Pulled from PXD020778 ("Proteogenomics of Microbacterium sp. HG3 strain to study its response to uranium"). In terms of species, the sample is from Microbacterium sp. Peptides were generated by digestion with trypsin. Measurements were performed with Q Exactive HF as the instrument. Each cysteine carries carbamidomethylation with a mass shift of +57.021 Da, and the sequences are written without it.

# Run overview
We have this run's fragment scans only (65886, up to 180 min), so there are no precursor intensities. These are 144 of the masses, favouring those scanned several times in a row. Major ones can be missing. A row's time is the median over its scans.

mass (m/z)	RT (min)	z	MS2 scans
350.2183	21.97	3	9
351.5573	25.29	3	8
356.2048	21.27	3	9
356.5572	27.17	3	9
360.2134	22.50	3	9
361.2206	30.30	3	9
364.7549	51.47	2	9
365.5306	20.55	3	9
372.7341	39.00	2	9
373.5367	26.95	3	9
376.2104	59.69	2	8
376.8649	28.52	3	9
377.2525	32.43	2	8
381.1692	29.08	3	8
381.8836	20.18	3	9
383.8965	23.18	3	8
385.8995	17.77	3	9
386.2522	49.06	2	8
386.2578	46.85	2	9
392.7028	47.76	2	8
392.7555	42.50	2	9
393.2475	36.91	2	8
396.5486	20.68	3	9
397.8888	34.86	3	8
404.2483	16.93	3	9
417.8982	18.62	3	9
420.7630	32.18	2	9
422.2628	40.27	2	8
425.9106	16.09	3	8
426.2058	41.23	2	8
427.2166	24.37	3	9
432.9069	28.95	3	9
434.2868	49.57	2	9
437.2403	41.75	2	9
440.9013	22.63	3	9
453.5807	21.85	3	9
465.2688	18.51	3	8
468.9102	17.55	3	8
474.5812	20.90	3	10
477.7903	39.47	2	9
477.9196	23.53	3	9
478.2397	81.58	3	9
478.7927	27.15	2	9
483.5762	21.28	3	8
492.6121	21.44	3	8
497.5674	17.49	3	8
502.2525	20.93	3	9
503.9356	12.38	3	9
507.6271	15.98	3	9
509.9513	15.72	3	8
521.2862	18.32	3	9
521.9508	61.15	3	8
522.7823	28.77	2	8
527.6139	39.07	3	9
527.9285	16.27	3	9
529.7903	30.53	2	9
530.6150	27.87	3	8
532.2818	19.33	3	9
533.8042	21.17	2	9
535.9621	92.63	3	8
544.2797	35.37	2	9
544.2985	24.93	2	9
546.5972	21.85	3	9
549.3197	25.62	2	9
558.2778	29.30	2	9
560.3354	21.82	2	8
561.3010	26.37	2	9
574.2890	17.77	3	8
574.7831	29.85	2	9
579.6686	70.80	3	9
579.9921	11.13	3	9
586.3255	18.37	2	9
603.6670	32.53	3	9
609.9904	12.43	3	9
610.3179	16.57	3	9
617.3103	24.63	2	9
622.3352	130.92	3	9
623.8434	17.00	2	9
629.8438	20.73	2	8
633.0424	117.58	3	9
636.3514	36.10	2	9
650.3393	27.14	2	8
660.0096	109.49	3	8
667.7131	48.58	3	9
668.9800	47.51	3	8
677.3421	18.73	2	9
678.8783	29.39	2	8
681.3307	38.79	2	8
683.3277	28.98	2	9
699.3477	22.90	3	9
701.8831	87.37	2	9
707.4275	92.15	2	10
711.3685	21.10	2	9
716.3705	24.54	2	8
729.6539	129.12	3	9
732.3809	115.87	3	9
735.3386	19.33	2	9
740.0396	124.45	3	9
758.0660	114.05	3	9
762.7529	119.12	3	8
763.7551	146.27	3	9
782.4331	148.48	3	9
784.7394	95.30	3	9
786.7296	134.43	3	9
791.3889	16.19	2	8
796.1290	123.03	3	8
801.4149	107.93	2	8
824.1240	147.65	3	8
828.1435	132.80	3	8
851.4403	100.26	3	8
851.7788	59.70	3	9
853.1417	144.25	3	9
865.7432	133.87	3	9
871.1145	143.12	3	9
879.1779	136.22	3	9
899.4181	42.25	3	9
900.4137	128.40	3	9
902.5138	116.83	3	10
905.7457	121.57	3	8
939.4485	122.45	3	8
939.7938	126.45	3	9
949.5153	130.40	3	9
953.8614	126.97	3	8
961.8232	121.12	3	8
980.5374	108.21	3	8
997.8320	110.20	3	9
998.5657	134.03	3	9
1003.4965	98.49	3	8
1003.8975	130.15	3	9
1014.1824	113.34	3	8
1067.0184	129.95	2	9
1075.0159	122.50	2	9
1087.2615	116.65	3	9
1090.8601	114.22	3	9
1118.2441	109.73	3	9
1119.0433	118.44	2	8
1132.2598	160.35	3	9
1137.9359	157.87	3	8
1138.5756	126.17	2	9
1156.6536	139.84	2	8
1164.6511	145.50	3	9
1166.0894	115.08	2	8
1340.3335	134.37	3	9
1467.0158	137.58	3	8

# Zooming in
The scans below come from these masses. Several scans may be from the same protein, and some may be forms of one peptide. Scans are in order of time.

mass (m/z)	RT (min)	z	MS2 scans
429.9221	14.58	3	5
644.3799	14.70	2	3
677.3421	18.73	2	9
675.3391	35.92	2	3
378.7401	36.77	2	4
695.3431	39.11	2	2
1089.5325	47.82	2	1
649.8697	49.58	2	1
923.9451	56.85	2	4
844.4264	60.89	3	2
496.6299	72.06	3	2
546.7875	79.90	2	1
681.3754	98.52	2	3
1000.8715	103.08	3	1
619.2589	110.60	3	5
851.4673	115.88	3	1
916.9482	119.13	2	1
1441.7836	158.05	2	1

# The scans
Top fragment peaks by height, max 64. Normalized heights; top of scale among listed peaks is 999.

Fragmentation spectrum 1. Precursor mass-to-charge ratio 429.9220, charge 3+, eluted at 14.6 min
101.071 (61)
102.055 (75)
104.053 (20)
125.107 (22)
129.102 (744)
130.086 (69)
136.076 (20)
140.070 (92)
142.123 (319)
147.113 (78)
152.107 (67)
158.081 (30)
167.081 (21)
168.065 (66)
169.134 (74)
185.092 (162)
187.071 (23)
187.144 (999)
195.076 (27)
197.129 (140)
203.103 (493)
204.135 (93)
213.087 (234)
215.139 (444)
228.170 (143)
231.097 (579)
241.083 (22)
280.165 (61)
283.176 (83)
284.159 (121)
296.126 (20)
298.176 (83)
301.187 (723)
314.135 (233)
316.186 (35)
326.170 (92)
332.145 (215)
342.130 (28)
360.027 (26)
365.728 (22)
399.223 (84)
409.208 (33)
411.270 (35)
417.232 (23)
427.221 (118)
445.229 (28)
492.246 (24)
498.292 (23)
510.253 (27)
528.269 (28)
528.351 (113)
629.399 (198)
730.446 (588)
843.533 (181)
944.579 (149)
Possible identities: {"ITETITTVKPGK": "high"}
Peaks accounted for: y_1 +K = 147.113, y_2 +G = 204.135, y_3 +P = 301.187, y_5 +VK = 528.351, y_6 +T = 629.399, y_7 +T = 730.446, y_7^2 = 365.728, y_8 +I = 843.533, y_9 +T = 944.579, b_2 +IT = 215.139, b_4 +ET = 445.229, y_1-H2O = 129.102, y_1-NH3 = 130.086, y_3-H2O = 283.176, y_3-NH3 = 284.159, y_4-H2O = 411.270, b_2-H2O = 197.129, b_3-H2O = 326.170, b_4-H2O = 427.221, a_2 = 187.144, a_3 = 316.186, a_4 = 417.232, int(TT-H2O) = 185.092, int(TT) = 203.103, int(TE-H2O) = 213.087, int(VK) = 228.170, int(TE) = 231.097, int(TET-H2O) = 314.135, int(TET) = 332.145, imm. E = 102.055

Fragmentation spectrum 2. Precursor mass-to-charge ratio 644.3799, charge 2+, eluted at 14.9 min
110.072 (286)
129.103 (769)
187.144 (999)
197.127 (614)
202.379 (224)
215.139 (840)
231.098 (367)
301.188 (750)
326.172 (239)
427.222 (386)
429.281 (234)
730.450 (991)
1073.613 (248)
Same neutral mass as scan 1, in a different charge state and at about the same time. The peaks in common include that scan's b_2, y_3 and y_7.
Possible identities: {"ITETITTVKPGK": "fairly high"}
Peaks accounted for: y_3 +PGK = 301.188, y_4 +K = 429.281, y_7 +TTV = 730.450, y_10 +ETI = 1073.613, b_2 +IT = 215.139, y_1-H2O = 129.103, b_2-H2O = 197.127, b_3-H2O = 326.172, b_4-H2O = 427.222, a_2 = 187.144, int(TE) = 231.098

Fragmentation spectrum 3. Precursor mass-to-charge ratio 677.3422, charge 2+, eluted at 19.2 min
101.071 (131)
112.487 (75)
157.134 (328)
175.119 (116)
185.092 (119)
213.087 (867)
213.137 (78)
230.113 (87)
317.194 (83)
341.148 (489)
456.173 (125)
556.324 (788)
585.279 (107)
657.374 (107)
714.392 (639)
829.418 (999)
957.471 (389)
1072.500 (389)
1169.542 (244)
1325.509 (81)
Possible identities: unidentified

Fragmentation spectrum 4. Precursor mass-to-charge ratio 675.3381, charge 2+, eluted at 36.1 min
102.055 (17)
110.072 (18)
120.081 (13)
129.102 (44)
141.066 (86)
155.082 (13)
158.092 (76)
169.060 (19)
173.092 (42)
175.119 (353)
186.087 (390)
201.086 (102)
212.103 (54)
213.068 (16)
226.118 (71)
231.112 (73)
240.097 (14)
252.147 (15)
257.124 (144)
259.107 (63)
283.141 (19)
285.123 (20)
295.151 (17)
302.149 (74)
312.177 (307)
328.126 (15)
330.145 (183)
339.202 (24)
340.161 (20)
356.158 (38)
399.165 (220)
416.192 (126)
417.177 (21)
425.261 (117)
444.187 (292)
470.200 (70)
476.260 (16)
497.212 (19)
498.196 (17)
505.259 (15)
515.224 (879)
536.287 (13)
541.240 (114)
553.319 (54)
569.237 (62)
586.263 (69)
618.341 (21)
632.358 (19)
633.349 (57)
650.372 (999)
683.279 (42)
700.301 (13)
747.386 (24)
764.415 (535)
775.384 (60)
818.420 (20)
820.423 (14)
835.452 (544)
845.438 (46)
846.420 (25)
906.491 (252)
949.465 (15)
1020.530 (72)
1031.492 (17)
Possible identities: {"[Gln->pyro-Glu]-QFANAANPQIHR": "high"}
Peaks accounted for: y_1 +R = 175.119, y_2 +H = 312.177, y_3 +I = 425.261, y_4 +Q = 553.319, y_5 +P = 650.372, y_6 +N = 764.415, y_7 +A = 835.452, y_8 +A = 906.491, y_9 +N = 1020.530, b_2 +[Gln->pyro-Glu]-QF = 259.107, b_3 +A = 330.145, b_4 +N = 444.187, b_5 +A = 515.224, b_6 +A = 586.263, b_7 +N = 700.301, y_1-NH3 = 158.092, y_2-NH3 = 295.151, y_5-NH3 = 633.349, y_6-NH3 = 747.386, y_7-NH3 = 818.420, b_5-H2O = 497.212, b_5-NH3 = 498.196, b_6-NH3 = 569.237, b_7-NH3 = 683.279, a_2 = 231.112, a_3 = 302.149, a_4 = 416.192, int(AN) = 186.087, int(NP) = 212.103, int(PQ) = 226.118, int(ANA) = 257.124, int(ANP) = 283.141, int(PQI) = 339.202, int(NPQ) = 340.161, int(PQIH) = 476.260, imm. H = 110.072, imm. F = 120.081

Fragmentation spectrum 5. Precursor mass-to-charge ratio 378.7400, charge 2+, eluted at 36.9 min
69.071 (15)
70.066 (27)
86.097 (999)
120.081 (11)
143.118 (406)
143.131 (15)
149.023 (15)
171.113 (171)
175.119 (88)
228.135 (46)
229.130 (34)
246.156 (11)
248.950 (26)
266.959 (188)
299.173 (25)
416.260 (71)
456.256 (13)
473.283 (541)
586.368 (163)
Possible identities: {"GLIGGLAR": "fairly high", "VALGAVAR": "very low"}
Different peptides fit this precursor.
Peaks accounted for (top candidate): y_1 +R = 175.119, y_2 +A = 246.156, y_4 +GL = 416.260, y_5 +G = 473.283, y_6 +I = 586.368, b_2 +GL = 171.113, y_2-NH3 = 229.130, y_5-NH3 = 456.256, a_2 = 143.118, int(IGG) = 228.135, int(GGLA) = 299.173, imm. L/I = 86.097

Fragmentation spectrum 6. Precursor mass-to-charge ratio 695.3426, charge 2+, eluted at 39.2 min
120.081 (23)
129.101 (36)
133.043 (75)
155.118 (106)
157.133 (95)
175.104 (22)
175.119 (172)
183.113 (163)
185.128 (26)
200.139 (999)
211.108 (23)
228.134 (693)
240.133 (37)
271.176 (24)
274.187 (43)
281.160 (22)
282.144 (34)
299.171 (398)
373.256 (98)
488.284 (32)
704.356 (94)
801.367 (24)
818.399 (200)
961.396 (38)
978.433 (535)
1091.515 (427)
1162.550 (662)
Possible identities: {"NIALCNSEDVVR": "high"}
Peaks accounted for: y_1 +R = 175.119, y_2 +V = 274.187, y_3 +V = 373.256, y_4 +D = 488.284, y_6 +SE = 704.356, y_7 +N = 818.399, y_8 +C = 978.433, y_9 +L = 1091.515, y_10 +A = 1162.550, b_2 +NI = 228.134, b_3 +A = 299.171, y_7-NH3 = 801.367, y_8-NH3 = 961.396, b_2-NH3 = 211.108, b_3-H2O = 281.160, b_3-NH3 = 282.144, a_2 = 200.139, a_3 = 271.176, int(IA-CO) = 157.133, int(IA) = 185.128, imm. C(cam) = 133.043

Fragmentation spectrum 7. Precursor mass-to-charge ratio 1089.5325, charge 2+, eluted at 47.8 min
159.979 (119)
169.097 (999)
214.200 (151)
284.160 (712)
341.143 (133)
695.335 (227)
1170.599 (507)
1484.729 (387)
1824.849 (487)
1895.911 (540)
Possible identities: {"LREELPTTTEPESPQDAPAP": "low"}
Peaks accounted for: y_3 +PAP = 284.160, y_7 = 695.335, b_10 = 1170.599, y_2-H2O = 169.097, int(PQD) = 341.143

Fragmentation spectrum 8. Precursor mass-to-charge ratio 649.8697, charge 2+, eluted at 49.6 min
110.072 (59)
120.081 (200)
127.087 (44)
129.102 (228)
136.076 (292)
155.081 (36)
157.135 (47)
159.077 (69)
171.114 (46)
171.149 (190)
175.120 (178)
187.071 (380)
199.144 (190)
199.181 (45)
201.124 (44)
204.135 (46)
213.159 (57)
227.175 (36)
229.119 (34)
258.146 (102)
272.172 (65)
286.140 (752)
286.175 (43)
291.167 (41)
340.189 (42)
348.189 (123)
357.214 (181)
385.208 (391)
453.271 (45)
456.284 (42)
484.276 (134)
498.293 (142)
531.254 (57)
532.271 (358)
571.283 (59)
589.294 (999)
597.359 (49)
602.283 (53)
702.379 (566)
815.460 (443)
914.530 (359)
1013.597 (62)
Possible identities: {"GEVVVLIGPSGSGK": "high"}
Source protein: L-cystine import ATP-binding protein TcyC (tcyC, A0A4Y4B1S1, Microbacterium maritypicum)
Peaks accounted for: y_2 +GK = 204.135, y_3 +S = 291.167, y_4 +G = 348.189, y_6 +PS = 532.271, y_7 +G = 589.294, y_8 +I = 702.379, y_9 +L = 815.460, y_10 +V = 914.530, y_11 +V = 1013.597, b_2 +GE = 187.071, b_3 +V = 286.140, b_4 +V = 385.208, b_5 +V = 484.276, b_6 +L = 597.359, y_1-H2O = 129.102, y_7-H2O = 571.283, y_11-H2O^2 = 498.293, a_2 = 159.077, a_3 = 258.146, a_4 = 357.214, a_5 = 456.284, int(GP-CO) = 127.087, int(GP) = 155.081, int(IG) = 171.114, int(VV-CO) = 171.149, int(VV) = 199.144, int(LI-CO) = 199.181, int(EV-CO) = 201.124, int(VL) = 213.159, int(LI) = 227.175, int(EV) = 229.119

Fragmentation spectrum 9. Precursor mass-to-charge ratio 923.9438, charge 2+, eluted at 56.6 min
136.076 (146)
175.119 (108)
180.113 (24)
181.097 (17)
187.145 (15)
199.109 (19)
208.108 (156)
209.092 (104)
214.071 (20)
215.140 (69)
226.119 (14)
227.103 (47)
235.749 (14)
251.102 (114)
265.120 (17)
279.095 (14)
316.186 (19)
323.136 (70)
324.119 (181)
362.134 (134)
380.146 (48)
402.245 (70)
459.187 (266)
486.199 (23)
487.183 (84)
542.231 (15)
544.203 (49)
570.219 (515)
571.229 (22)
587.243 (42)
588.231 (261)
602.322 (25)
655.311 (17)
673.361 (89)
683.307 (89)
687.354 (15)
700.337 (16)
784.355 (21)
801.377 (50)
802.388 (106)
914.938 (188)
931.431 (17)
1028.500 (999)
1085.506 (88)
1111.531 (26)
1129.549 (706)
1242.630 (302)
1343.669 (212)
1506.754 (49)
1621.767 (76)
Possible identities: {"QPDYTITPEEAAEQVR": "high"}
Source protein: Histidinol-phosphate transaminase (NMQ05_06555, A0ACD4B9I5, Microbacterium maritypicum)
Peaks accounted for: y_1 +R = 175.119, y_3 +QV = 402.245, y_5 +AE = 602.322, y_6 +A = 673.361, y_8 +EE = 931.431, y_9 +P = 1028.500, y_10 +T = 1129.549, y_11 +I = 1242.630, y_12 +T = 1343.669, y_13 +Y = 1506.754, y_14 +D = 1621.767, b_2 +QP = 226.119, y_10-H2O = 1111.531, y_14-H2O^2 = 802.388, b_2-H2O = 208.108, b_2-NH3 = 209.092, b_3-H2O = 323.136, b_3-NH3 = 324.119, b_4-H2O = 486.199, b_4-NH3 = 487.183, b_5-H2O = 587.243, b_5-NH3 = 588.231, b_6-H2O = 700.337, b_7-H2O = 801.377, precursor-H2O^2 = 914.938, int(TP-H2O) = 181.097, int(TI-CO) = 187.145, int(TP) = 199.109, int(TI) = 215.140, int(PE) = 227.103, int(DY-CO) = 251.102, int(YT) = 265.120, int(DY) = 279.095, int(TIT) = 316.186, int(DYT-H2O) = 362.134, int(DYT) = 380.146, imm. Y = 136.076

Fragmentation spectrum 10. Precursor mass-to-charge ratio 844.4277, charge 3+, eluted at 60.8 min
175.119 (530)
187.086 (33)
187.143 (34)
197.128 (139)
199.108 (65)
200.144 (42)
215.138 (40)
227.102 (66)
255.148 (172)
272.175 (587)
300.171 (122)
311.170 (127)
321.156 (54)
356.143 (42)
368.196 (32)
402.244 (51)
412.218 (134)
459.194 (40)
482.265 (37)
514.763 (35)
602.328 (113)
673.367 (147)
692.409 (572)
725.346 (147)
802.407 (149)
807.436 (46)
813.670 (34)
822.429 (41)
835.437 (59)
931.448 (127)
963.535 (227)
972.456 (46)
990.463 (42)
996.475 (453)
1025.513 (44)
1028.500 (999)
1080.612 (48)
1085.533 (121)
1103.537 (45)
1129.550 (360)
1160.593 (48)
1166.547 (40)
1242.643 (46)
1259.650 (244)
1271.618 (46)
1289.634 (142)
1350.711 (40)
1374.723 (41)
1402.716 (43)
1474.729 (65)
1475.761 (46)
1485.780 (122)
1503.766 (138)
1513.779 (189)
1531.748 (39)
Compared with scan 9, this peptide measures about 684.39 Da heavier. Shared peaks include scan 9's y_1, y_3, y_5, y_6, y_8, y_9, y_10 and y_11.
Possible identities: {"WIAGTRQPDYTITPEEAAEQVR": "fairly high"}
Source protein: Histidinol-phosphate transaminase (NMQ05_06555, A0ACD4B9I5, Microbacterium maritypicum)
Peaks accounted for: y_1 +R = 175.119, y_3 +QV = 402.244, y_5 +AE = 602.328, y_6 +A = 673.367, y_7 +E = 802.407, y_8 +E = 931.448, y_9 +P = 1028.500, y_10 +T = 1129.550, y_11 +I = 1242.643, b_2 +WI = 300.171, b_9 = 1025.513, b_11 +YT = 1289.634, b_12 +I = 1402.716, b_13 +T = 1503.766, b_11-H2O = 1271.618, a_2 = 272.175, a_12 = 1374.723, a_13 = 1475.761, int(TI-CO) = 187.143, int(TI-H2O) = 197.128, int(TP) = 199.108, int(TI) = 215.138, int(PE) = 227.102, int(PEE) = 356.143

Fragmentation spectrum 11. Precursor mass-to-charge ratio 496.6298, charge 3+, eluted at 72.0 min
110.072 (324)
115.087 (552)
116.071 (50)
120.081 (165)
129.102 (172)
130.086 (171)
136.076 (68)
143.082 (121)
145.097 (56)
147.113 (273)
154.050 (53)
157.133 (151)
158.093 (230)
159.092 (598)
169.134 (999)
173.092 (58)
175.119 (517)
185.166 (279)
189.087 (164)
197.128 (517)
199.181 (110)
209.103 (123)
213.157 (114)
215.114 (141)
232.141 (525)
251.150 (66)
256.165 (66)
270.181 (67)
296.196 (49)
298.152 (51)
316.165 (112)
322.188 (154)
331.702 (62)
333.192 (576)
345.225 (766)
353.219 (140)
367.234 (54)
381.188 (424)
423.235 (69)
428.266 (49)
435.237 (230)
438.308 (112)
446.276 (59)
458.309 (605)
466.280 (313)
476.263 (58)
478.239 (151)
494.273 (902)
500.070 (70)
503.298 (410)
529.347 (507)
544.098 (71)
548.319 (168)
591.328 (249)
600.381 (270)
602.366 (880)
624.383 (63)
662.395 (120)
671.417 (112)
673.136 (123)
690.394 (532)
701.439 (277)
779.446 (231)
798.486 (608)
Possible identities: {"ATAHLPVPVVGLWK": "high"}
Source protein: N-acetylmannosamine-6-phosphate 2-epimerase (NMQ05_17650, A0ACD4B5P9, Microbacterium maritypicum)
Peaks accounted for: y_1 +K = 147.113, y_2 +W = 333.192, y_3 +L = 446.276, y_4 +G = 503.298, y_5 +V = 602.366, y_6 +V = 701.439, y_7 +P = 798.486, b_2 +AT = 173.092, b_4 +AH = 381.188, b_5 +L = 494.273, b_6 +P = 591.328, b_7 +V = 690.394, y_1-H2O = 129.102, y_1-NH3 = 130.086, y_2-NH3 = 316.165, y_3-H2O = 428.266, b_5-H2O = 476.263, a_2 = 145.097, a_5 = 466.280, a_7 = 662.395, int(PV-CO) = 169.134, int(PV) = 197.128, int(AH) = 209.103, int(HL) = 251.150, int(VVG) = 256.165, int(VGL) = 270.181, int(VPV) = 296.196, int(AHL) = 322.188, int(PVVG) = 353.219, int(TAHL) = 423.235, imm. H = 110.072, imm. W = 159.092

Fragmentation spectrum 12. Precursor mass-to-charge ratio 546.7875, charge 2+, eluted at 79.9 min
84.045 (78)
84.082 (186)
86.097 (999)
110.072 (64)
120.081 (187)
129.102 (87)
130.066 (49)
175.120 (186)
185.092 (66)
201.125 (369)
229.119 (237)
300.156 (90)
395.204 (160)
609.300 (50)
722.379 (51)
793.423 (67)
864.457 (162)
Possible identities: {"DLAAIVDGYR": "low", "DLAALVDGYR": "low"}
I/L variants: identical fragment masses.
Source protein: Phosphotransferase (PWF71_16035, A0AAJ5VAQ5, Microbacterium maritypicum)
Peaks accounted for (top candidate): y_1 +R = 175.120, y_3 +GY = 395.204, y_5 +VD = 609.300, y_6 +I = 722.379, y_7 +A = 793.423, y_8 +A = 864.457, b_2 +DL = 229.119, b_3 +A = 300.156, a_2 = 201.125, imm. L/I = 86.097

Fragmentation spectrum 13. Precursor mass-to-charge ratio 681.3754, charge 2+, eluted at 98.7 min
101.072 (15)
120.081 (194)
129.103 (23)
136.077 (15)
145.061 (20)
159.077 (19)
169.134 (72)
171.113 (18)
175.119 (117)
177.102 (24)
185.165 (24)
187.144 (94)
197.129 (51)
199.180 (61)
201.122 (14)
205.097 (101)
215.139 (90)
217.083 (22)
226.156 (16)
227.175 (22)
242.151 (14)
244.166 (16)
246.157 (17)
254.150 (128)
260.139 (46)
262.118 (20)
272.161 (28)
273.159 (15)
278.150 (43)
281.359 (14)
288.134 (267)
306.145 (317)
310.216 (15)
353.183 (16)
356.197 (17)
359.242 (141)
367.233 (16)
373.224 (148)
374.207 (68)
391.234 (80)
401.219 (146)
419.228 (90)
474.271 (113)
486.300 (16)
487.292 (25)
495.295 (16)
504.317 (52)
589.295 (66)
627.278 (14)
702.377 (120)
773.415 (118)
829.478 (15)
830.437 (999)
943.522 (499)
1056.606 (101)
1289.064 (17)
Possible identities: {"FGTLIGALDDLAR": "high"}
Source protein: Uncharacterized protein (F6W70_00950, A0AAD3X2V0, Microbacterium maritypicum)
Peaks accounted for: y_1 +R = 175.119, y_2 +A = 246.157, y_3 +L = 359.242, y_4 +D = 474.271, y_5 +D = 589.295, y_6 +L = 702.377, y_7 +A = 773.415, y_8 +G = 830.437, y_9 +I = 943.522, y_10 +L = 1056.606, b_2 +FG = 205.097, b_3 +T = 306.145, b_4 +L = 419.228, b_3-H2O = 288.134, b_4-H2O = 401.219, a_2 = 177.102, a_3 = 278.150, a_4 = 391.234, int(GT) = 159.077, int(IG) = 171.113, int(TL-CO) = 187.144, int(TL-H2O) = 197.129, int(LI-CO) = 199.180, int(TL) = 215.139, int(LI) = 227.175, int(IGA) = 242.151, int(GTL-H2O) = 254.150, int(GTL) = 272.161, imm. F = 120.081

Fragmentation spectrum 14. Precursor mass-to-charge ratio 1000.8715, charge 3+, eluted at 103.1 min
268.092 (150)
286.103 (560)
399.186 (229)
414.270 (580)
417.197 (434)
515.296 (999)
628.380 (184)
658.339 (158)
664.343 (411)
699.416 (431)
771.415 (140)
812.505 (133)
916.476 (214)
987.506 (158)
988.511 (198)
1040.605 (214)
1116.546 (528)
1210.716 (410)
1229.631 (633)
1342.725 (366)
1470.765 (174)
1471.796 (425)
Possible identities: {"EGGHLVAPGDLGENITTQGIDLLALPVGSR at M+1": "low"}
Peaks accounted for: y_5 = 515.296, y_6 +L = 628.380, y_7 +A = 699.416, y_8 +L = 812.505, y_10 +DL = 1040.605, y_12 +GI = 1210.716, b_7 = 664.343

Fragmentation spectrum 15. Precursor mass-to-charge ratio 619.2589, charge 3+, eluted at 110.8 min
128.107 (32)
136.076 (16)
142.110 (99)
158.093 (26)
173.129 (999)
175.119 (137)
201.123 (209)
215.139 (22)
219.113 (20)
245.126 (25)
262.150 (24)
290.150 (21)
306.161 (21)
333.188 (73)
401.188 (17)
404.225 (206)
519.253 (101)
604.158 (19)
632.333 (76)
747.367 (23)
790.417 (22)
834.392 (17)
Possible identities: no peptide assigned

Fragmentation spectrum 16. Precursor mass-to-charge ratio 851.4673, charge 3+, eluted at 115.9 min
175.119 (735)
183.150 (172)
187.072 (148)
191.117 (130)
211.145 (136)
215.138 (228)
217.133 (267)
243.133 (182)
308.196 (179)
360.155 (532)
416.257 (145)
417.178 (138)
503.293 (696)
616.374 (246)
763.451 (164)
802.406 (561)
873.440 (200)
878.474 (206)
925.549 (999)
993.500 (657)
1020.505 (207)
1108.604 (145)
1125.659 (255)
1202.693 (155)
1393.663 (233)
Possible identities: no confident match
Seems to contain ions of: TGQESGNPAAVFDGDLDDFISAGIR [z=3] - y_1 = 175.119, y_5 = 503.293, y_6 = 616.374, y_7 = 763.451, y_8 = 878.474, y_9 = 993.500, y_13 = 1393.663

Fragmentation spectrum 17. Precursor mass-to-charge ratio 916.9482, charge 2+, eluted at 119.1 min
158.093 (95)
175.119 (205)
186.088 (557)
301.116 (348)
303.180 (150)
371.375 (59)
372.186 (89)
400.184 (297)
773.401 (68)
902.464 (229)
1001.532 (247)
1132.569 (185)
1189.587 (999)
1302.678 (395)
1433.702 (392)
Possible identities: {"NADVMLGMVEEIVEQR": "high"}
Source protein: Histidinol-phosphate transaminase (NMQ05_06555, A0ACD4B9I5, Microbacterium maritypicum)
Peaks accounted for: y_1 +R = 175.119, y_2 +Q = 303.180, y_7 = 902.464, y_8 +V = 1001.532, y_9 +M = 1132.569, y_10 +G = 1189.587, y_11 +L = 1302.678, y_12 +M = 1433.702, b_2 +NA = 186.088, b_3 +D = 301.116, b_4 +V = 400.184, a_2 = 158.093, a_4 = 372.186

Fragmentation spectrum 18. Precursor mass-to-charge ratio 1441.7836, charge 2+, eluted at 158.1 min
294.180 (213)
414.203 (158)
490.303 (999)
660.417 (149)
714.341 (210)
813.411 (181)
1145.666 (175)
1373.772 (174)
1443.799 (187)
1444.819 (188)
Possible identities: {"AGDVATQAVVDEGLIAEVLAQATGIPVFK": "fairly high"}
Peaks accounted for: y_2 +FK = 294.180, y_4 +PV = 490.303, y_6 +GI = 660.417, y_14 = 1443.799, b_5 = 414.203, b_8 +TQA = 714.341, b_9 +V = 813.411

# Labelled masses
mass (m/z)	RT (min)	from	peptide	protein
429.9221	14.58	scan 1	ITETITTVKPGK	-
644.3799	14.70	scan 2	ITETITTVKPGK	-
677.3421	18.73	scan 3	unknown	-
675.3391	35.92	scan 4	[Gln->pyro-Glu]-QFANAANPQIHR	-
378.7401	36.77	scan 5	GLIGGLAR	-
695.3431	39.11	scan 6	NIALCNSEDVVR	-
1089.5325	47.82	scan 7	LREELPTTTEPESPQDAPAP (uncertain)	-
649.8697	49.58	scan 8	GEVVVLIGPSGSGK	tcyC
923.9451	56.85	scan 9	QPDYTITPEEAAEQVR	Histidinol-phosphate transaminase (A0ACD4B9I5)
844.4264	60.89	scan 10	WIAGTRQPDYTITPEEAAEQVR	Histidinol-phosphate transaminase (A0ACD4B9I5)
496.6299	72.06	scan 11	ATAHLPVPVVGLWK	N-acetylmannosamine-6-phosphate 2-epimerase (A0ACD4B5P9)
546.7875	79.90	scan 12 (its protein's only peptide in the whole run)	DLAAIVDGYR (I or L uncertain)	Phosphotransferase (A0AAJ5VAQ5) (rests on one peptide)
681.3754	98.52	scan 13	FGTLIGALDDLAR	Uncharacterized protein (A0AAD3X2V0)
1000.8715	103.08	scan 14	EGGHLVAPGDLGENITTQGIDLLALPVGSR at M+1 (uncertain)	-
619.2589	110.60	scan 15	unknown	-
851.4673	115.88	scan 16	unknown	-
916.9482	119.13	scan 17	NADVMLGMVEEIVEQR	Histidinol-phosphate transaminase (A0ACD4B9I5)
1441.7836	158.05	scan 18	AGDVATQAVVDEGLIAEVLAQATGIPVFK	-

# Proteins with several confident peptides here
- Scans 9, 10 and 17: 3 peptides of Histidinol-phosphate transaminase (NMQ05_06555, A0ACD4B9I5, Microbacterium maritypicum). These scans cover residues 132-153 and 269-284 of its 361 residues.